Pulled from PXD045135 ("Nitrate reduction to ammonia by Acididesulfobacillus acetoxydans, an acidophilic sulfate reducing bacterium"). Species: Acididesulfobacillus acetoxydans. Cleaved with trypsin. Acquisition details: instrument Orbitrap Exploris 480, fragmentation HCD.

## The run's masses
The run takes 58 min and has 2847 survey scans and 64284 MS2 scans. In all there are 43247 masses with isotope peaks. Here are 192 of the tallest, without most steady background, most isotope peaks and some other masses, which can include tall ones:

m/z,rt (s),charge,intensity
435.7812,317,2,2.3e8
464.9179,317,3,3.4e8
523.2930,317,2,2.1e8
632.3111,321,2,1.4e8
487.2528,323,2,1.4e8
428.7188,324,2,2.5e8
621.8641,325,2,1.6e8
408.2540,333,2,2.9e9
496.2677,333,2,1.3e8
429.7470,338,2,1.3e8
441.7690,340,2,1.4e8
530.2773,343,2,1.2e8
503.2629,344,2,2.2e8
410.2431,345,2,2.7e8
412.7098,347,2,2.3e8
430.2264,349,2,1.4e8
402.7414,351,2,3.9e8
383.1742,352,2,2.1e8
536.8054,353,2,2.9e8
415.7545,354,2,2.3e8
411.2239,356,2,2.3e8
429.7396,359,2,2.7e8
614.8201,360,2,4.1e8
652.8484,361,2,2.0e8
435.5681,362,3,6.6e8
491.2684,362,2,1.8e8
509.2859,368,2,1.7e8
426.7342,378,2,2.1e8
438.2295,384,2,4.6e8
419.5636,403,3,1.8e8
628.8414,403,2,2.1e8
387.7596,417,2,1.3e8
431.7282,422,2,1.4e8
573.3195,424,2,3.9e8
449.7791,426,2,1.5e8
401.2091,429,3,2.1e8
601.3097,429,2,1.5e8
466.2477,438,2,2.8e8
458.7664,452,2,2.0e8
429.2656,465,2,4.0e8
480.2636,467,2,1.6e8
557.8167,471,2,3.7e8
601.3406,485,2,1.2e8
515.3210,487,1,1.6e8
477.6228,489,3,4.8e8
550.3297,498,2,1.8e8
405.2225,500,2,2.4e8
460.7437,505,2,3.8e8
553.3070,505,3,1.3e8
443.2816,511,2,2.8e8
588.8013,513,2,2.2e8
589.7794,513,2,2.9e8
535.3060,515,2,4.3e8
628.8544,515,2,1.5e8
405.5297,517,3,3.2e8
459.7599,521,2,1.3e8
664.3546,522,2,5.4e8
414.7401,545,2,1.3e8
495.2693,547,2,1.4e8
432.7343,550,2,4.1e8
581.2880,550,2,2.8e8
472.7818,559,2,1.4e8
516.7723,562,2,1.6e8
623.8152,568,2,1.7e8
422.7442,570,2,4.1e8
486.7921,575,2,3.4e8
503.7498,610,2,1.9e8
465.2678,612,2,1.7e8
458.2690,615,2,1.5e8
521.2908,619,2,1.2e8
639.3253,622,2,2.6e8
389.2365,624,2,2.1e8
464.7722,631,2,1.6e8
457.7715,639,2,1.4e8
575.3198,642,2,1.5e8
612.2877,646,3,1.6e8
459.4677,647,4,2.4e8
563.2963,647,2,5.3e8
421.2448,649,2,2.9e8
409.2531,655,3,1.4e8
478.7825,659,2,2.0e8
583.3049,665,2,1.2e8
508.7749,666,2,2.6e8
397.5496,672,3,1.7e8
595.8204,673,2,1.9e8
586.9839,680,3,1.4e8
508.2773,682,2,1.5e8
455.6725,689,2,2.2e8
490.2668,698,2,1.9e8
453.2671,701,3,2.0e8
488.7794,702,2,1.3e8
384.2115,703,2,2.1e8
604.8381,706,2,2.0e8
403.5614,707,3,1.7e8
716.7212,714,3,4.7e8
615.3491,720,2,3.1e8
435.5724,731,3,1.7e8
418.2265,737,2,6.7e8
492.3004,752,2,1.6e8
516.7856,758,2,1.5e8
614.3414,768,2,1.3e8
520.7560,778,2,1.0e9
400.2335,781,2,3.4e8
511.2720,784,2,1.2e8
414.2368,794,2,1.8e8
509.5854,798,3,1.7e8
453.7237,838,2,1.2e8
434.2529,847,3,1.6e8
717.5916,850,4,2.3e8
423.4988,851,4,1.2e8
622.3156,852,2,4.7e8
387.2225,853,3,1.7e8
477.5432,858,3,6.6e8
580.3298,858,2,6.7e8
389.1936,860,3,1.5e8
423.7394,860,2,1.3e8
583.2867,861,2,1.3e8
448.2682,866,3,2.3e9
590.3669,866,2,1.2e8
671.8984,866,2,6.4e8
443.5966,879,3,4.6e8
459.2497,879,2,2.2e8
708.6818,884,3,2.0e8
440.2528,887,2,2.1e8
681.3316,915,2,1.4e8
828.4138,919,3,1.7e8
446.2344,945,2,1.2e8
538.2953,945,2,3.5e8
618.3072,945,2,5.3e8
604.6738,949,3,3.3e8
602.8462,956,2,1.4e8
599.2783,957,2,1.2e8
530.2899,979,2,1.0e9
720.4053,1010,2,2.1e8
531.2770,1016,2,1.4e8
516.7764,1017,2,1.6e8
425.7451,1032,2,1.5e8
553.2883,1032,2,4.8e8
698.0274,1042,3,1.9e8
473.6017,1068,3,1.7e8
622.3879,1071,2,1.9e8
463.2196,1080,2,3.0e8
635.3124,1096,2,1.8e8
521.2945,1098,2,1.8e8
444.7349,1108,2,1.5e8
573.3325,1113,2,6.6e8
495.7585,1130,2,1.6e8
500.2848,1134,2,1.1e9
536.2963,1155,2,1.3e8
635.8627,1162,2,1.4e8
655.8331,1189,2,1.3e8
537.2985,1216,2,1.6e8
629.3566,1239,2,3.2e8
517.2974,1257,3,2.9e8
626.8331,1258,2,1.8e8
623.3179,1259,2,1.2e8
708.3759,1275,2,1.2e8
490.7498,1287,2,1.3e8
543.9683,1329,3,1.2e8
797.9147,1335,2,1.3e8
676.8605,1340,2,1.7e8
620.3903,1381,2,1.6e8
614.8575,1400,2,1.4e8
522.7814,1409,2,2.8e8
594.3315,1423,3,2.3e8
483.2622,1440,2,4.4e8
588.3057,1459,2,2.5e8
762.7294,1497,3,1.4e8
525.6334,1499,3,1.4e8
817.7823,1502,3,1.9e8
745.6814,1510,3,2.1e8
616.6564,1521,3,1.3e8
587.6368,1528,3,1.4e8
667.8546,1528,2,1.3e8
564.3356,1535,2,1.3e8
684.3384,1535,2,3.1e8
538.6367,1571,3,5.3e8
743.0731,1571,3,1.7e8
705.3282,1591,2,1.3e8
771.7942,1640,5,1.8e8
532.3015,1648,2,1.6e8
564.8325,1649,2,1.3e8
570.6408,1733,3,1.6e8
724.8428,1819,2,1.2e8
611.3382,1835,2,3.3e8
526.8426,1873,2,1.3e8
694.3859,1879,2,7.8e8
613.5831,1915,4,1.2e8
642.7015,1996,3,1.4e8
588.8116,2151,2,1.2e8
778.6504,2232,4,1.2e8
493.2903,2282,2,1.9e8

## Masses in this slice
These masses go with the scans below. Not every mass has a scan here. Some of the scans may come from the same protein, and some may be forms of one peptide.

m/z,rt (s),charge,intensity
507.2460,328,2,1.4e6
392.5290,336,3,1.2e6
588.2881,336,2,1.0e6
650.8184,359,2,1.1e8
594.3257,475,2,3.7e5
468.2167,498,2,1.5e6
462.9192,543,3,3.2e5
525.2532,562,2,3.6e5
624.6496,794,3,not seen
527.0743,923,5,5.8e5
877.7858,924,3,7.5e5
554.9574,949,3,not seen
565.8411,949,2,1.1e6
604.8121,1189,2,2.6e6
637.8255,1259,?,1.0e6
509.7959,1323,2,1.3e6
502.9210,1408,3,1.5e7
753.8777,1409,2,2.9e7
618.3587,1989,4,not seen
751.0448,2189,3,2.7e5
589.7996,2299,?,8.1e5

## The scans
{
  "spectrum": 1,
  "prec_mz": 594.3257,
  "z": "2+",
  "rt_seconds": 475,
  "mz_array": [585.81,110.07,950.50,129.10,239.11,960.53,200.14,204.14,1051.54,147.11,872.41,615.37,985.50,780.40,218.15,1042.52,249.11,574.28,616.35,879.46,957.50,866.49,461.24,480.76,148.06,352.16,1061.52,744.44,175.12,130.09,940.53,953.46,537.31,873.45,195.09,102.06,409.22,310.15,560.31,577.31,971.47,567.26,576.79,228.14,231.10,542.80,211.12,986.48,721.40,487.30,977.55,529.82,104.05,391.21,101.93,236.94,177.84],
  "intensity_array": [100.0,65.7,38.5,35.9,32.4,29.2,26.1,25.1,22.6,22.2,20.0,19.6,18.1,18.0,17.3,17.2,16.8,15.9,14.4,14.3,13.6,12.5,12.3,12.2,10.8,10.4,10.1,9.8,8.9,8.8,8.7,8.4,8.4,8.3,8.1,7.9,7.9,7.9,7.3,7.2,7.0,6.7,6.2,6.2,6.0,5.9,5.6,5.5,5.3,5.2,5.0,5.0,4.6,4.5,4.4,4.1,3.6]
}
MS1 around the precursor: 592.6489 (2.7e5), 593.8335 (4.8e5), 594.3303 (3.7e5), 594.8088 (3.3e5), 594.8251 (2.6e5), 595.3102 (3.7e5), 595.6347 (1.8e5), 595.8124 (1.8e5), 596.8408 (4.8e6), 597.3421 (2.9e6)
Match: NLSEKENVVR (confidence 0.99)
Protein: ATP-dependent helicase/nuclease subunit A (addA, A0A8S0XXK1)
Labelled peaks:
* 102.06 = immonium E
* 175.12 = y1
* 200.14 = a2
* 228.14 = b2
* 480.76 = y8²⁺
* 487.30 = y4
* 537.31 = y9²⁺
* 585.81 = precursor-NH3²⁺
* 616.35 = y5
* 744.44 = y6
* 960.53 = y8

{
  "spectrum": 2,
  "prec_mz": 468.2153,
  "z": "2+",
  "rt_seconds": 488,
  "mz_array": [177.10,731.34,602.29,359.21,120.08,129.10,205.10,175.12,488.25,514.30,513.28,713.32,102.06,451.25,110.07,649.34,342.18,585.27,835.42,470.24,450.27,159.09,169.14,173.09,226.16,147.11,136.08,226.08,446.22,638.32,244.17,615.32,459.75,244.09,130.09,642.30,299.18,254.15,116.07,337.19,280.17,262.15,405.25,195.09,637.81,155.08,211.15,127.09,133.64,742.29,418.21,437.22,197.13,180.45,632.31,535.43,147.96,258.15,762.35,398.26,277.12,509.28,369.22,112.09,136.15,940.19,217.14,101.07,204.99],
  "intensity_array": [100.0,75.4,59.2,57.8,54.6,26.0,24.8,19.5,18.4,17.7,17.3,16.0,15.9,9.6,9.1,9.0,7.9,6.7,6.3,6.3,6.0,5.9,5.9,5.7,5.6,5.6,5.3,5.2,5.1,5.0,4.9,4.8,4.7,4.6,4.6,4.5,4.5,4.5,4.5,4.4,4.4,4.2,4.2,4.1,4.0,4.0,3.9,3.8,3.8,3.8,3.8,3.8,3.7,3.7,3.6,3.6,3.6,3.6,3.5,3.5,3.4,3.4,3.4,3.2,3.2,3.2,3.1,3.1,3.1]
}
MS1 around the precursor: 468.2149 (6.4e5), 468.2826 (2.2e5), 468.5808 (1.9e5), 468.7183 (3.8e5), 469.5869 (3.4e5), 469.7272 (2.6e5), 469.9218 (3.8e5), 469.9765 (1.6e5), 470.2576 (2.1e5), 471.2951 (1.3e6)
Match: GFENEPSR (confidence 0.99)
Protein: CxxC-x17-CxxC domain protein (DEACI_2588, A0A8S0XXR9)
Labelled peaks:
* 102.06 = immonium E
* 112.09 = immonium R-NH3
* 120.08 = immonium F
* 175.12 = y1
* 177.10 = a2
* 205.10 = b2
* 226.08 = internal EN-H2O
* 244.09 = internal EN
* 262.15 = y2
* 277.12 = internal FE
* 342.18 = y3-NH3
* 359.21 = y3
* 470.24 = y4-H2O
* 488.25 = y4
* 585.27 = y5-NH3
* 602.29 = y5
* 713.32 = y6-H2O
* 731.34 = y6

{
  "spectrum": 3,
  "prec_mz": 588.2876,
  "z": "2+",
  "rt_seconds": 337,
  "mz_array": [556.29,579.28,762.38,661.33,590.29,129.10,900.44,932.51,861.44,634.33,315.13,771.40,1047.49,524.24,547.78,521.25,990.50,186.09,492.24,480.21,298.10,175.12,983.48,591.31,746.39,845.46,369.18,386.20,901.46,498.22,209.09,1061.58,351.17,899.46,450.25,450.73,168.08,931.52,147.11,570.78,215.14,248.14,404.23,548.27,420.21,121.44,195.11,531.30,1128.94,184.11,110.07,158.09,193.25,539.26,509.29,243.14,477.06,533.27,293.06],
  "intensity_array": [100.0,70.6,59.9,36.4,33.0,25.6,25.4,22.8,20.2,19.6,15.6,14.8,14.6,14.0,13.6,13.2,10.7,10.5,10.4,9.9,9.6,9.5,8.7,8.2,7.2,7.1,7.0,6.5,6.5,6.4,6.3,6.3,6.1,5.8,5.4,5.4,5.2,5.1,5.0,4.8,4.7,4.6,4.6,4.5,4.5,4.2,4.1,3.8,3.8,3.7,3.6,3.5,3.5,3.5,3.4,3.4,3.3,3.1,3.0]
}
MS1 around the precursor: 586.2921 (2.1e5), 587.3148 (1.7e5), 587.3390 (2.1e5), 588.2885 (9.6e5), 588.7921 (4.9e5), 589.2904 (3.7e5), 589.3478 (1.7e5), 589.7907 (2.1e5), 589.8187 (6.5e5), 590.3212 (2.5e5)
Match: QGEVTAGEQTR (confidence 0.99)
Protein: ATP-dependent helicase/nuclease subunit A (addA, A0A8S0XXK1)
Labelled peaks:
* 158.09 = a2
* 168.08 = b2-H2O
* 175.12 = y1
* 186.09 = b2
* 298.10 = b3-NH3
* 315.13 = b3
* 404.23 = y3
* 498.22 = b5-NH3
* 533.27 = y4
* 579.28 = precursor-H2O²⁺
* 590.29 = y5
* 661.33 = y6
* 762.38 = y7
* 861.44 = y8
* 990.50 = y9
* 1047.49 = y10

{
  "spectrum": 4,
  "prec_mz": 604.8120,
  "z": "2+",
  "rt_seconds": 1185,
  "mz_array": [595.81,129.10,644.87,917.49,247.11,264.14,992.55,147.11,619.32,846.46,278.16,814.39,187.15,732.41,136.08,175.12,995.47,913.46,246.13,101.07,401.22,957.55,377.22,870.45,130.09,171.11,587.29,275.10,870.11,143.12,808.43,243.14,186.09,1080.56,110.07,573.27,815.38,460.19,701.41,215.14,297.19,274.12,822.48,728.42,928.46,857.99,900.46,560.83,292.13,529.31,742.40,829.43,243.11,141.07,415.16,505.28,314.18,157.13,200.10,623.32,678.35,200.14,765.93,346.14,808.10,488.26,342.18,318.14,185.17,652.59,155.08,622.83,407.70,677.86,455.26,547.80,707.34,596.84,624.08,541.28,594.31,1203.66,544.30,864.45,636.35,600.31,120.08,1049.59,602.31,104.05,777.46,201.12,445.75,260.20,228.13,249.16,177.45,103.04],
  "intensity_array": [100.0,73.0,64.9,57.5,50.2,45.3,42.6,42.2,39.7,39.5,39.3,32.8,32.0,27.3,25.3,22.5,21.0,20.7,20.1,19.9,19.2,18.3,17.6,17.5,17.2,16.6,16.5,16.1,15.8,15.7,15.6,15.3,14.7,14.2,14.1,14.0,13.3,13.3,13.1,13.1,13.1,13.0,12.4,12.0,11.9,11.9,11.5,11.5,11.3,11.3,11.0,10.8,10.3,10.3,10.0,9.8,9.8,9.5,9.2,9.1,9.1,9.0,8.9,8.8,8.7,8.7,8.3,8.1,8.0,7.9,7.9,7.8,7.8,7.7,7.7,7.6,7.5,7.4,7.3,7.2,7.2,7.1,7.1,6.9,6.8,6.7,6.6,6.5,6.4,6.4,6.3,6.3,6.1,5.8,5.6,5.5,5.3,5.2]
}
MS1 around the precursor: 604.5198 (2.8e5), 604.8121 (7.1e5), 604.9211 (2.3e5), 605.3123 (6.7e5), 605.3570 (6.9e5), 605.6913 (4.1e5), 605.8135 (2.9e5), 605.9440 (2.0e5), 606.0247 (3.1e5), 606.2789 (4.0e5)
Match: QYANLNQVMK (confidence 0.99)
Protein: 3-methyl-2-oxobutanoate hydroxymethyltransferase (panB, A0A8S0VW86)
Labelled peaks:
* 101.07 = a1
* 104.05 = immonium M
* 129.10 = y1-H2O
* 130.09 = y1-NH3
* 136.08 = immonium Y
* 147.11 = y1
* 186.09 = internal AN
* 200.14 = internal NL-CO
* 228.13 = internal NL
* 243.11 = internal NQ
* 264.14 = a2
* 274.12 = b2-H2O
* 275.10 = b2-NH3
* 278.16 = y2
* 292.13 = b2
* 342.18 = internal NLN
* 346.14 = b3-NH3
* 377.22 = y3
* 455.26 = internal LNQV
* 460.19 = b4-NH3
* 488.26 = y4-NH3
* 505.28 = y4
* 573.27 = b5-NH3
* 595.81 = precursor-H2O²⁺
* 602.31 = y5-NH3
* 619.32 = y5
* 732.41 = y6
* 814.39 = b7-H2O
* 815.38 = b7-NH3
* 829.43 = y7-NH3
* 846.46 = y7
* 900.46 = y8-NH3
* 913.46 = b8-H2O
* 917.49 = y8
* 1080.56 = y9

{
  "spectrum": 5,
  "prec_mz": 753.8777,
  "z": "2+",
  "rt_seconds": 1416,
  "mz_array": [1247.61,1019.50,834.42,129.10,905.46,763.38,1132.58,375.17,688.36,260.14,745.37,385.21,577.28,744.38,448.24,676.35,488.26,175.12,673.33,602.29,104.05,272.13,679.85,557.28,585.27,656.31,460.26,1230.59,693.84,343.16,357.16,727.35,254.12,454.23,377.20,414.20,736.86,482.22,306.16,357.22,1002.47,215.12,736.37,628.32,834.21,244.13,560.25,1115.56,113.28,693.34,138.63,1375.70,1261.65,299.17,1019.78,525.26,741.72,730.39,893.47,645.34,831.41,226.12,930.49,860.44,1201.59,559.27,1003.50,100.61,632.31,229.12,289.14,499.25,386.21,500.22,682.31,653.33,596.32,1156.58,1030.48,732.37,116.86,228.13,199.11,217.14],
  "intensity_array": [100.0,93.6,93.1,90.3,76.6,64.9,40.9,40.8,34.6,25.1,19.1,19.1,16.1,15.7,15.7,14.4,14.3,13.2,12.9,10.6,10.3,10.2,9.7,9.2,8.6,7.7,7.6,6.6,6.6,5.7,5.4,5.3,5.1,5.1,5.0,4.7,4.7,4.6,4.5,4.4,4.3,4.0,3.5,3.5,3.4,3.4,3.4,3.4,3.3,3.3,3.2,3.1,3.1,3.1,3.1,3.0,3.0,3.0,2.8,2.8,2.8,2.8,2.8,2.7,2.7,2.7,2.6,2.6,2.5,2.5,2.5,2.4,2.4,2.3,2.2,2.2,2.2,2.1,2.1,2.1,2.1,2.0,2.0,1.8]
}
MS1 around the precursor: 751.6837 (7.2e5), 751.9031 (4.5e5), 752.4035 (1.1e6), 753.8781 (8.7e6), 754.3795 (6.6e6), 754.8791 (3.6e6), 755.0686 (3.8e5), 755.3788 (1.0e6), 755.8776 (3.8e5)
Match: MKDLNAASVEAAMR (confidence 0.99)
Protein: Large ribosomal subunit protein uL11 (rplK, A0A8S0W6S9)
Labelled peaks:
* 104.05 = immonium M
* 175.12 = y1
* 228.13 = internal LN
* 229.12 = internal DL
* 244.13 = internal KD
* 254.12 = internal EAA-H2O
* 260.14 = b2
* 272.13 = internal EAA
* 289.14 = y2-NH3
* 299.17 = internal LNA
* 306.16 = y2
* 343.16 = internal DLN
* 357.16 = b3-H2O
* 357.22 = internal KDL
* 375.17 = b3
* 377.20 = y3
* 414.20 = internal DLNA
* 448.24 = y4
* 460.26 = a4
* 488.26 = b4
* 559.27 = y5-H2O
* 560.25 = y5-NH3
* 577.28 = y5
* 585.27 = b5-NH3
* 602.29 = b5
* 656.31 = b6-NH3
* 673.33 = b6
* 676.35 = y6
* 679.85 = y13-NH3²⁺
* 688.36 = y13²⁺
* 727.35 = b7-NH3
* 744.38 = b7
* 745.37 = precursor-NH3²⁺
* 763.38 = y7
* 831.41 = b8
* 834.42 = y8
* 905.46 = y9
* 1002.47 = y10-NH3
* 1019.50 = y10
* 1115.56 = y11-NH3
* 1132.58 = y11
* 1201.59 = b12
* 1230.59 = y12-NH3
* 1247.61 = y12
* 1375.70 = y13

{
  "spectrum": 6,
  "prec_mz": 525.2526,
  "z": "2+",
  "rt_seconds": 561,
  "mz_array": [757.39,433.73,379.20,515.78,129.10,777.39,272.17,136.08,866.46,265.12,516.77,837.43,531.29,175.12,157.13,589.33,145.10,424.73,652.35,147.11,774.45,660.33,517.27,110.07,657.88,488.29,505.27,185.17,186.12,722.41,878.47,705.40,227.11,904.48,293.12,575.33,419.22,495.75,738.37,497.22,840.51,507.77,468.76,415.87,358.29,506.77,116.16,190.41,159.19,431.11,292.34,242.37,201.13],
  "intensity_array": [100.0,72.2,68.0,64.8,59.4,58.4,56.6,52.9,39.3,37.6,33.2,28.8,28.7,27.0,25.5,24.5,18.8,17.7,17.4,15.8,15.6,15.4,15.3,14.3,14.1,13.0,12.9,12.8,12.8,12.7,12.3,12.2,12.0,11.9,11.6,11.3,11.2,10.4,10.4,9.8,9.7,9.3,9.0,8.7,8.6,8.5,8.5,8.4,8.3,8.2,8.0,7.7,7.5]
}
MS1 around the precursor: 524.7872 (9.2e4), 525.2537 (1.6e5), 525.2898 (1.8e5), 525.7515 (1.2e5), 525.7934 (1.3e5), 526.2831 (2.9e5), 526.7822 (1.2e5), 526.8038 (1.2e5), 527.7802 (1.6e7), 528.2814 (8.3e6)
Match: YEPEVQER (confidence 0.95)
Protein: DNA-binding domain protein (DEACI_0464, A0A8S0VWX9)
Labelled peaks:
* 136.08 = immonium Y
* 175.12 = y1
* 265.12 = a2
* 293.12 = b2
* 379.20 = y6²⁺
* 531.29 = y4
* 660.33 = y5
* 757.39 = y6

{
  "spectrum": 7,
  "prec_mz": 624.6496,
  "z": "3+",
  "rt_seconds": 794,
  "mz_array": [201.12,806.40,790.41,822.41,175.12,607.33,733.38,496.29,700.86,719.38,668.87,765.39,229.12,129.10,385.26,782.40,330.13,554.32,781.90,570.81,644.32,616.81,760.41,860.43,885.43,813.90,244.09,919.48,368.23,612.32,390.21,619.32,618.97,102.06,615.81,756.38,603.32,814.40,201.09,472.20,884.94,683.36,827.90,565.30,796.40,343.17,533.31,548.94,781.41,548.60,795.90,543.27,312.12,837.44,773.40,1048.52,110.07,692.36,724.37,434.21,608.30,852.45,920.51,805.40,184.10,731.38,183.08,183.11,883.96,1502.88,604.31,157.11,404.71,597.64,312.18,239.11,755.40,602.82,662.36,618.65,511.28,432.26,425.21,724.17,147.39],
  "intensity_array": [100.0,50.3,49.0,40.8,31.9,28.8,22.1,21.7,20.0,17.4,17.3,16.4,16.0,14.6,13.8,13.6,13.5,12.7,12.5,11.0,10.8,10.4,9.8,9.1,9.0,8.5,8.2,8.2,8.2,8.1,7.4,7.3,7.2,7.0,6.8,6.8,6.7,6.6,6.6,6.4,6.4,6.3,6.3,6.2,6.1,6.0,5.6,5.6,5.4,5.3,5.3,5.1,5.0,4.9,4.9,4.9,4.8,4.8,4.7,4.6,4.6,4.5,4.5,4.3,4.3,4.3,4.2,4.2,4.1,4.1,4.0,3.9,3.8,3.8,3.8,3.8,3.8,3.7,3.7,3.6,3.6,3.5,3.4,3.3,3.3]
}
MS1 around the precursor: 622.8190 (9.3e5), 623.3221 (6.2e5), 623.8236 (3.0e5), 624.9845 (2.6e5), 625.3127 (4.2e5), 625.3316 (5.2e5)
Match: unidentified

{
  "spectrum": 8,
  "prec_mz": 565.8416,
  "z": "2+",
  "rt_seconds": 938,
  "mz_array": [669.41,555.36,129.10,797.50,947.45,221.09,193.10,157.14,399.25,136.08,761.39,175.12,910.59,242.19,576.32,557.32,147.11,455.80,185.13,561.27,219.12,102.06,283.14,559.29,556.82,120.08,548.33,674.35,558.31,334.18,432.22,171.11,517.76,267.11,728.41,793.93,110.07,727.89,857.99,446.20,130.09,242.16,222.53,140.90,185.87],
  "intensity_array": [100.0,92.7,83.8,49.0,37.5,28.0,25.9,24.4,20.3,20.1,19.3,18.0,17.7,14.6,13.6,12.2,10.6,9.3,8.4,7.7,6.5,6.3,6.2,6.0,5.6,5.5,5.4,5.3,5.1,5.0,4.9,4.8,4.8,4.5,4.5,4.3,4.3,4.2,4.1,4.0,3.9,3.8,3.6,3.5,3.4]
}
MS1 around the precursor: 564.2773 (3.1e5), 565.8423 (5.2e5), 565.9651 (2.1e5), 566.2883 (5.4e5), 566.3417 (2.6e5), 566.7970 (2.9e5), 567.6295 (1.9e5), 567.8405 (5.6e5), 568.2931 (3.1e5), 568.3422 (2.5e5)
Match: GYLKNPAVLR (confidence 0.99)
Protein: Citrate lyase alpha chain (DEACI_2621, A0A8S0X5V0)
Labelled peaks:
* 136.08 = immonium Y
* 171.11 = internal AV
* 175.12 = y1
* 193.10 = a2
* 221.09 = b2
* 242.19 = internal LK
* 283.14 = internal NPA
* 334.18 = b3
* 399.25 = y7²⁺
* 455.80 = y8²⁺
* 555.36 = y5
* 558.31 = b5-H2O
* 559.29 = b5-NH3
* 576.32 = b5
* 669.41 = y6
* 797.50 = y7
* 910.59 = y8
Probably co-isolated: ALGESLEAEGR [z=2] - b2 185.13, y4 432.22, y5 561.27, y6 674.35, y7 761.39, y9 947.45

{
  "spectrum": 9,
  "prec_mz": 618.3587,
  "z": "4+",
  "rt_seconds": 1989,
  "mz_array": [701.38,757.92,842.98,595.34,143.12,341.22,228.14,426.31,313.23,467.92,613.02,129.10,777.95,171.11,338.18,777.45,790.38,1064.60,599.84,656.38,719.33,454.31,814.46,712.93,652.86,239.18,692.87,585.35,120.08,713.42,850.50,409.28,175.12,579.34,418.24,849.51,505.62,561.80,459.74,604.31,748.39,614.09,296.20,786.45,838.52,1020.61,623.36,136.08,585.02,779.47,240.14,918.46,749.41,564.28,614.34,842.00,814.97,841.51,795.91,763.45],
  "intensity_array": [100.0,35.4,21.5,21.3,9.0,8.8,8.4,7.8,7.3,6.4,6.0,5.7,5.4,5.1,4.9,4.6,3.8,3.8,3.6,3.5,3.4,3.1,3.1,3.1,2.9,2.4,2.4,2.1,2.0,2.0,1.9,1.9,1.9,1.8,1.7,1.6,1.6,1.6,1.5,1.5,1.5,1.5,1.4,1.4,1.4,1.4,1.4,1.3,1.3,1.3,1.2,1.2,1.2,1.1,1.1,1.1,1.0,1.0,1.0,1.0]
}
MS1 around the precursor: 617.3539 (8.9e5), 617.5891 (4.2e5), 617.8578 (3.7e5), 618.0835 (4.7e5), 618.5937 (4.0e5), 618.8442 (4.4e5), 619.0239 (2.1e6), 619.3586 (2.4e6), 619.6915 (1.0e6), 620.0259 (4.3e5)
Match: TRRLSSGEGTSRLILGGIEQLAR (confidence 0.90)
Protein: Adenosylcobinamide hydrolase (DEACI_4051, A0A8S0W5J9)
Labelled peaks:
* 175.12 = y1
* 467.92 = b13³⁺
* 505.62 = b14³⁺
* 614.09 = precursor-NH3⁴⁺
* 614.34 = precursor-NH3⁴⁺ M+1
* 692.87 = b13-NH3²⁺
* 701.38 = b13²⁺
* 713.42 = y13²⁺
* 749.41 = b14-NH3²⁺
* 757.92 = b14²⁺
* 786.45 = y7
* 814.46 = b15²⁺
* 842.98 = b16²⁺
Probably co-isolated: GLGLLPDSGLVLRPEYR [z=3] - b2 171.11, b3 228.14, y2 338.18, b4 341.22, b5 454.31, y4 564.28

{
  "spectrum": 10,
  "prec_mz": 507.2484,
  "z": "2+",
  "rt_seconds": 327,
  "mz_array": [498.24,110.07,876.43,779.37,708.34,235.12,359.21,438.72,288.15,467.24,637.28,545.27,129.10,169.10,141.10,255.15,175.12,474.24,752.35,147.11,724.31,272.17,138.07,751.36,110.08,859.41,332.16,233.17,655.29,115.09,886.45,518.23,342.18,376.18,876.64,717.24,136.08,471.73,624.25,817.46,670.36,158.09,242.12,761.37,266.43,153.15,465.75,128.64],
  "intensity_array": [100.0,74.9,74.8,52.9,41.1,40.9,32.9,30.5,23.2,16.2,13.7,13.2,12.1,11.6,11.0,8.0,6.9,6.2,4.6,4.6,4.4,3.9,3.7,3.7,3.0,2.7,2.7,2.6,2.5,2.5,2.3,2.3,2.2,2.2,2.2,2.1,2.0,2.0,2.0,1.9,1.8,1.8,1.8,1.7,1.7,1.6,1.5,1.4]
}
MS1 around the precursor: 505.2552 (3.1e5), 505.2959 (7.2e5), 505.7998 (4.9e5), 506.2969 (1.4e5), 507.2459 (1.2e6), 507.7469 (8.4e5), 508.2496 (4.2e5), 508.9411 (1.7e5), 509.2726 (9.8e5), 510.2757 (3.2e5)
Match: HPAYADSPR (confidence 0.99)
Protein: Prokaryotic membrane lipoprotein lipid attachment site profile (DEACI_1834, A0A8S0WXX1)
Labelled peaks:
* 110.07 = immonium H
* 136.08 = immonium Y
* 141.10 = internal PA-CO
* 158.09 = y1-NH3
* 169.10 = internal PA
* 175.12 = y1
* 235.12 = b2
* 255.15 = y2-NH3
* 272.17 = y2
* 288.15 = b3-H2O
* 332.16 = internal PAY
* 342.18 = y3-NH3
* 359.21 = y3
* 438.72 = y8²⁺
* 474.24 = y4
* 498.24 = precursor-H2O²⁺
* 518.23 = internal PAYAD
* 545.27 = y5
* 637.28 = b6-H2O
* 655.29 = b6
* 708.34 = y6
* 724.31 = b7-H2O
* 779.37 = y7
* 876.43 = y8

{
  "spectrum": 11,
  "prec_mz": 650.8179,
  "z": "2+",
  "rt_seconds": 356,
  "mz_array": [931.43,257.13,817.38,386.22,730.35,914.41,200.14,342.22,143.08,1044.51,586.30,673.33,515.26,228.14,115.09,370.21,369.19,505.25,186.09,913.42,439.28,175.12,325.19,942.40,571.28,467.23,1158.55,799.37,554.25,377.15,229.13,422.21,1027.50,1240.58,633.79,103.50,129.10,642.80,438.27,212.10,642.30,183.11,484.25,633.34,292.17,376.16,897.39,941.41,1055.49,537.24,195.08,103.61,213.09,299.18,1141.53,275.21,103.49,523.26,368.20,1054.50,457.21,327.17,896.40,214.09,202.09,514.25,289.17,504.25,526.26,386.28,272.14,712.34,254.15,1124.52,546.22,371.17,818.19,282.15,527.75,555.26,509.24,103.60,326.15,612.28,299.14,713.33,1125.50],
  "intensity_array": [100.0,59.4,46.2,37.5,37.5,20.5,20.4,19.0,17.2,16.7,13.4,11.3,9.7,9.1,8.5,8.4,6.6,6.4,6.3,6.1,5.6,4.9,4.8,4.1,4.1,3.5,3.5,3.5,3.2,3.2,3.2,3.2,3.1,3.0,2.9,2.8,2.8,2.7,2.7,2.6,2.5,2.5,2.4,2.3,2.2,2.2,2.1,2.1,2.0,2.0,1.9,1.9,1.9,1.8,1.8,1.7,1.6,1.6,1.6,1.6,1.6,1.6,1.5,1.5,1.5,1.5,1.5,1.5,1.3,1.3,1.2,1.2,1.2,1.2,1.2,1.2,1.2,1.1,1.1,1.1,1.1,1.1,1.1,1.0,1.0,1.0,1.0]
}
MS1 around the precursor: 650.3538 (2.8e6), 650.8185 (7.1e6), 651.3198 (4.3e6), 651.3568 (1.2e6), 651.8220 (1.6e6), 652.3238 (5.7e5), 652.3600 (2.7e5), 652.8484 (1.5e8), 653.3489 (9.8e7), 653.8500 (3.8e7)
Match: AANINSGSAEPNR (confidence 0.99)
Protein: Large ribosomal subunit protein uL11 (rplK, A0A8S0W6S9)
Labelled peaks:
* 115.09 = a2
* 143.08 = b2
* 175.12 = y1
* 186.09 = internal AN
* 200.14 = internal NI-CO
* 212.10 = internal PN
* 228.14 = internal NI
* 229.13 = a3
* 257.13 = b3
* 272.14 = y2-NH3
* 289.17 = y2
* 342.22 = a4
* 368.20 = y3-H2O
* 369.19 = y3-NH3
* 370.21 = b4
* 386.22 = y3
* 457.21 = y9-H2O²⁺
* 467.23 = b5-NH3
* 484.25 = b5
* 515.26 = y4
* 571.28 = b6
* 586.30 = y5
* 642.30 = precursor-NH3²⁺
* 673.33 = y6
* 712.34 = y7-H2O
* 713.33 = y7-NH3
* 730.35 = y7
* 799.37 = y8-H2O
* 817.38 = y8
* 913.42 = y9-H2O
* 914.41 = y9-NH3
* 931.43 = y9
* 1044.51 = y10
* 1141.53 = y11-NH3
* 1158.55 = y11

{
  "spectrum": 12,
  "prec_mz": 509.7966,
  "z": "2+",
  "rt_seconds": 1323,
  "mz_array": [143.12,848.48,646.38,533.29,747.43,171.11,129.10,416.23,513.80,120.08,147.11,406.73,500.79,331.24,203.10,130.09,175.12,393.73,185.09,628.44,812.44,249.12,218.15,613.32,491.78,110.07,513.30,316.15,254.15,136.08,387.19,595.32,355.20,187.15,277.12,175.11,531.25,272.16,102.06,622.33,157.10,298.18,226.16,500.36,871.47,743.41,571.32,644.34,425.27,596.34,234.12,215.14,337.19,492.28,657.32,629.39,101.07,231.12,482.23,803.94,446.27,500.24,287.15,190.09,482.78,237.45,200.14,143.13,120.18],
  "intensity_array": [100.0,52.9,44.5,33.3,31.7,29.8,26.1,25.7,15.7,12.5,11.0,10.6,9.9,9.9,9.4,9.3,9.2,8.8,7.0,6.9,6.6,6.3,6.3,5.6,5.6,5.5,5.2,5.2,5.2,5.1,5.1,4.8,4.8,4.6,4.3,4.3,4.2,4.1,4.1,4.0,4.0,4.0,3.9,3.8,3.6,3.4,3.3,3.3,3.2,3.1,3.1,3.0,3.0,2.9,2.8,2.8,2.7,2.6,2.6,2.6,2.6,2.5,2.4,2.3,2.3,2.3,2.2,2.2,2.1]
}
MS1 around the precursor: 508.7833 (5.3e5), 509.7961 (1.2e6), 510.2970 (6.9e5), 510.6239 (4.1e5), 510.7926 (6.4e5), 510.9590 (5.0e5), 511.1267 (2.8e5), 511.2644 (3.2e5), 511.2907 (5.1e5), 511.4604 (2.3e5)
Match: GITTISDLAK (confidence 0.99)
Protein: Glycine betaine/carnitine/choline-binding protein OpuCC (DEACI_1368, A0A8S0X4S2)
Labelled peaks:
* 129.10 = y1-H2O
* 130.09 = y1-NH3
* 143.12 = a2
* 147.11 = y1
* 171.11 = b2
* 185.09 = internal TT-H2O
* 187.15 = internal IT-CO
* 200.14 = y2-H2O
* 203.10 = internal TT
* 215.14 = internal IT
* 218.15 = y2
* 254.15 = b3-H2O
* 272.16 = b3
* 316.15 = internal ISD
* 331.24 = y3
* 355.20 = b4-H2O
* 387.19 = internal SDLA
* 416.23 = y8-NH3²⁺
* 446.27 = y4
* 500.79 = precursor-H2O²⁺
* 533.29 = y5
* 646.38 = y6
* 747.43 = y7
* 848.48 = y8

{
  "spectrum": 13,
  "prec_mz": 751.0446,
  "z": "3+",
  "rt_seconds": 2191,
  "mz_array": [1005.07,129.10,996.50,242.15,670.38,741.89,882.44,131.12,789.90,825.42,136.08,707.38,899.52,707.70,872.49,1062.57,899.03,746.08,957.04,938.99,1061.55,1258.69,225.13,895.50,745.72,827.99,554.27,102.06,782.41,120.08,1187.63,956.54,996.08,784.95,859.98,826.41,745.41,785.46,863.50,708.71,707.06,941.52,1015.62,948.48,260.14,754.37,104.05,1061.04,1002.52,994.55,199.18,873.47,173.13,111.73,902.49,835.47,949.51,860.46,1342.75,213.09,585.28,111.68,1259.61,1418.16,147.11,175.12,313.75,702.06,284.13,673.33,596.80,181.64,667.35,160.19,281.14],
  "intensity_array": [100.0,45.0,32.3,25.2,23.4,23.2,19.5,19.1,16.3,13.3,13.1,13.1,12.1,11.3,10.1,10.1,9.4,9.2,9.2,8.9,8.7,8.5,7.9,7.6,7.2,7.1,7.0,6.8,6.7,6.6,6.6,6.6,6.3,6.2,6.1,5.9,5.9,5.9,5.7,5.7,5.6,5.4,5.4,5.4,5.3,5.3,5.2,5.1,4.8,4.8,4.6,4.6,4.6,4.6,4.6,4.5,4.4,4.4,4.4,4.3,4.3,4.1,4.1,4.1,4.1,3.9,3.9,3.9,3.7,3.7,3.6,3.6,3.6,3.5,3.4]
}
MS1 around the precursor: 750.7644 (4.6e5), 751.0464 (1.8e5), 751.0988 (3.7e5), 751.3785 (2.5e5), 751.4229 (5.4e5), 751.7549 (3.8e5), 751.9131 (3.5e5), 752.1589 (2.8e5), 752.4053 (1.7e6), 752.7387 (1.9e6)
Relative to scan 5, this peptide measures about 744.37 Da heavier. The peaks in common include that scan's b2, b6 and y1.
Match: MKDLNAASVEAAMRMVEGTAR (confidence 0.90)
Protein: Large ribosomal subunit protein uL11 (rplK, A0A8S0W6S9)
Labelled peaks:
* 102.06 = immonium E
* 104.05 = immonium M
* 175.12 = y1
* 260.14 = b2
* 585.28 = b5-NH3
* 596.80 = y11²⁺
* 673.33 = b6
* 754.37 = y14²⁺
* 789.90 = y15²⁺
* 825.42 = y16²⁺
* 882.44 = y17²⁺
* 938.99 = y18²⁺
* 996.50 = y19²⁺

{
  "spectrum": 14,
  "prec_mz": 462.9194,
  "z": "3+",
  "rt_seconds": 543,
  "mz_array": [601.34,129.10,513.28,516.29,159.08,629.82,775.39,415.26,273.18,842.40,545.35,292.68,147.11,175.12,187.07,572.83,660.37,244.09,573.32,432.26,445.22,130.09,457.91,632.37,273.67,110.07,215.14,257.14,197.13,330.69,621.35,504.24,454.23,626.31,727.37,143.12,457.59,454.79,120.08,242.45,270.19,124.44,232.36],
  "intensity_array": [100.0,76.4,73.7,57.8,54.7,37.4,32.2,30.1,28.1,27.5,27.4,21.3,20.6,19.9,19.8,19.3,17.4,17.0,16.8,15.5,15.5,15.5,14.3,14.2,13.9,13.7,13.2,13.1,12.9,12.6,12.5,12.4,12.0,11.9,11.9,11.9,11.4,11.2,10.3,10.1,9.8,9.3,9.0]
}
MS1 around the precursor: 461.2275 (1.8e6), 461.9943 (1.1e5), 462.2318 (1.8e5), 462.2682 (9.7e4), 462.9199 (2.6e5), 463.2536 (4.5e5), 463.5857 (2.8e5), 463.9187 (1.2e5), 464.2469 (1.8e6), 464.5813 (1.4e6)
Match: LRQDVDDLREK (confidence 0.99)
Protein: ABC-1 domain protein (DEACI_0845, A0A8S0VVX7)
Labelled peaks:
* 129.10 = y1-H2O
* 130.09 = y1-NH3
* 147.11 = y1
* 257.14 = b4²⁺
* 270.19 = b2
* 273.18 = y4²⁺
* 330.69 = y5²⁺
* 432.26 = y3
* 513.28 = b4
* 545.35 = y4
* 660.37 = y5
* 727.37 = b6
* 775.39 = y6
* 842.40 = b7

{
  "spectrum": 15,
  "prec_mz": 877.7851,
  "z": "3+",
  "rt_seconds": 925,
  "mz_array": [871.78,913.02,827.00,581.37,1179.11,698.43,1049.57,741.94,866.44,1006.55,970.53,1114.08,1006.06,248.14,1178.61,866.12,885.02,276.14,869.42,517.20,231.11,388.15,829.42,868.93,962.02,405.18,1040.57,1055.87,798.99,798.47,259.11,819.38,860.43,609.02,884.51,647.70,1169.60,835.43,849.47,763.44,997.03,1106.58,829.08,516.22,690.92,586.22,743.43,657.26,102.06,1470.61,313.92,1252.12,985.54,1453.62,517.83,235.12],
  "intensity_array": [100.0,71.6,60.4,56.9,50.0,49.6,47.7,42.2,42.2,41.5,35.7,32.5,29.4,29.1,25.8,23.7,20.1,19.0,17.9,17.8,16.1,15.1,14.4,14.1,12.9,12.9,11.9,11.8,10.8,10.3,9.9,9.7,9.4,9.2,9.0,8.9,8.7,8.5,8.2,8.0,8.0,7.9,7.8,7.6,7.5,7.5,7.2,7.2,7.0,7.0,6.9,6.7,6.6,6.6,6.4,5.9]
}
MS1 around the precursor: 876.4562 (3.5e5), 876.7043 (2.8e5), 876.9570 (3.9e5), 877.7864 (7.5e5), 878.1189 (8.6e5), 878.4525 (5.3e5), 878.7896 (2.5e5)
Match: QFEESADGDGLSPHPGAARPVLRPK (confidence 0.99)
Protein: ATP-dependent helicase/nuclease subunit A (addA, A0A8S0XXK1)
Labelled peaks:
* 102.06 = immonium E
* 248.14 = a2
* 259.11 = b2-NH3
* 276.14 = b2
* 388.15 = b3-NH3
* 405.18 = b3
* 516.22 = b4-H2O
* 517.20 = b4-NH3
* 581.37 = y11²⁺
* 698.43 = y13²⁺
* 741.94 = y14²⁺
* 798.47 = y15²⁺
* 827.00 = y16²⁺
* 871.78 = precursor-H2O³⁺
* 884.51 = y17²⁺
* 913.02 = y18²⁺
* 962.02 = y19-NH3²⁺
* 970.53 = y19²⁺
* 997.03 = y20-H2O²⁺
* 1006.06 = y20²⁺
* 1006.55 = y20²⁺ M+1
* 1040.57 = y21-H2O²⁺
* 1049.57 = y21²⁺
* 1114.08 = y22²⁺
* 1169.60 = y23-H2O²⁺
* 1178.61 = y23²⁺
* 1179.11 = y23²⁺ M+1
* 1252.12 = y24²⁺
* 1453.62 = b14-NH3
* 1470.61 = b14

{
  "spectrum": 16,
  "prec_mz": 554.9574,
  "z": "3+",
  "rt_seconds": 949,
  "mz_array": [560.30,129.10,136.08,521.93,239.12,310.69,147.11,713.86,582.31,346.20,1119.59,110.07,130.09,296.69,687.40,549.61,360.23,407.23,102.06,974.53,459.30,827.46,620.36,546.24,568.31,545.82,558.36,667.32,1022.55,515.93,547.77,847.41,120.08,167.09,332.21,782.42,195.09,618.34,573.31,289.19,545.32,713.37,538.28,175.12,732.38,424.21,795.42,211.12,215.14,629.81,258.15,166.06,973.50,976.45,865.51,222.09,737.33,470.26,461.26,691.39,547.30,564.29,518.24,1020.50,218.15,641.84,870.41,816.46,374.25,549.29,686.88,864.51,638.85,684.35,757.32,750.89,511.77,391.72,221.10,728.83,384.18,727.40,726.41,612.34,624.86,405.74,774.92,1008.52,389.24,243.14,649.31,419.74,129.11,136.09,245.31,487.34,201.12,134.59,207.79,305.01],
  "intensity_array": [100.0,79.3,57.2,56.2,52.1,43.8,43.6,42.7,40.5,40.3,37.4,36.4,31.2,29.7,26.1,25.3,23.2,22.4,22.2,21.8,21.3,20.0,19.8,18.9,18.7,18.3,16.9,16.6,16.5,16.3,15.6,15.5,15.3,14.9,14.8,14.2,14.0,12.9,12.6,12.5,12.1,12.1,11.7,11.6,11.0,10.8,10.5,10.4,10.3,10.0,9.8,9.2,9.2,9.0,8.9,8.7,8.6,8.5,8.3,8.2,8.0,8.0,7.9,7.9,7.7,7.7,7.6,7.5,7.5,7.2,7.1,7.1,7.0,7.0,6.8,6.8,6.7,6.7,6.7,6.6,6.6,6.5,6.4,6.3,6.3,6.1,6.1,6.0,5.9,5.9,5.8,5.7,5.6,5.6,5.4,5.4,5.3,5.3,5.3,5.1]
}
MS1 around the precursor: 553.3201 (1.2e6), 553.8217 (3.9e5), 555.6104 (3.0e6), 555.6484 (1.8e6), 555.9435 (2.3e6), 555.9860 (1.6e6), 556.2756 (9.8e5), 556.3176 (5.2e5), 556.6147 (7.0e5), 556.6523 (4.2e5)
Match: YGRLGANDEEVVAAAK (confidence 0.99)
Protein: ABC transporter (DEACI_0864, A0A8S0WEK1)
Labelled peaks:
* 102.06 = immonium E
* 129.10 = y1-H2O
* 129.11 = immonium R
* 130.09 = y1-NH3
* 136.08 = immonium Y
* 147.11 = y1
* 201.12 = y2-NH3
* 218.15 = y2
* 289.19 = y3
* 360.23 = y4
* 424.21 = b8²⁺
* 459.30 = y5
* 547.30 = b5
* 549.29 = precursor-NH3³⁺
* 558.36 = y6
* 618.34 = b6
* 687.40 = y7
* 713.37 = y14-NH3²⁺
* 732.38 = b7
* 816.46 = y8
* 847.41 = b8
* 976.45 = b9
Probably co-isolated: THSGYPGGLKEMPYK [z=3] - b2 239.12, y3 407.23, y5 667.32, b9 870.41, y10 1119.59

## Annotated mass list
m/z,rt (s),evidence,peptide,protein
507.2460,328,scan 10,HPAYADSPR,Prokaryotic membrane lipoprotein lipid attachment site profile (A0A8S0WXX1)
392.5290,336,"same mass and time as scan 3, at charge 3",QGEVTAGEQTR,addA
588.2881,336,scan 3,QGEVTAGEQTR,addA
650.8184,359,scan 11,AANINSGSAEPNR,rplK
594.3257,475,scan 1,NLSEKENVVR,addA
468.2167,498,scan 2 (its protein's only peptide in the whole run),GFENEPSR,CxxC-x17-CxxC domain protein (A0A8S0XXR9) (rests on one peptide)
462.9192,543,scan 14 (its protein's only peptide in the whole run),LRQDVDDLREK,ABC-1 domain protein (A0A8S0VVX7) (rests on one peptide)
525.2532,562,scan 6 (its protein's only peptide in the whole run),YEPEVQER,DNA-binding domain protein (A0A8S0VWX9) (rests on one peptide)
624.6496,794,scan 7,unknown,-
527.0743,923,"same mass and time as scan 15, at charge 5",QFEESADGDGLSPHPGAARPVLRPK,addA
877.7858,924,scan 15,QFEESADGDGLSPHPGAARPVLRPK,addA
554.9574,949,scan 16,YGRLGANDEEVVAAAK,ABC transporter (A0A8S0WEK1)
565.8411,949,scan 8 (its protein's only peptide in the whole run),GYLKNPAVLR,Citrate lyase alpha chain (A0A8S0X5V0) (rests on one peptide)
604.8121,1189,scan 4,QYANLNQVMK,panB
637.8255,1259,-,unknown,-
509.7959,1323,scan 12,GITTISDLAK,Glycine betaine/carnitine/choline-binding protein OpuCC (A0A8S0X4S2)
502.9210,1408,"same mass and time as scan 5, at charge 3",MKDLNAASVEAAMR,rplK
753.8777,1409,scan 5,MKDLNAASVEAAMR,rplK
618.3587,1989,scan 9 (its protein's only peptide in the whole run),TRRLSSGEGTSRLILGGIEQLAR,Adenosylcobinamide hydrolase (A0A8S0W5J9) (rests on one peptide)
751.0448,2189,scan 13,MKDLNAASVEAAMRMVEGTAR,rplK
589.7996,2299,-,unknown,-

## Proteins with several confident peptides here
- Scans 1, 3 and 15: 3 peptides of ATP-dependent helicase/nuclease subunit A (addA, A0A8S0XXK1). These scans cover residues 896-905, 1120-1130 and 1242-1266 of its 1493 residues.
- Scans 5, 11 and 13: 3 peptides of Large ribosomal subunit protein uL11 (rplK, A0A8S0W6S9). These scans cover residues 82-94 and 113-133 of its 141 residues.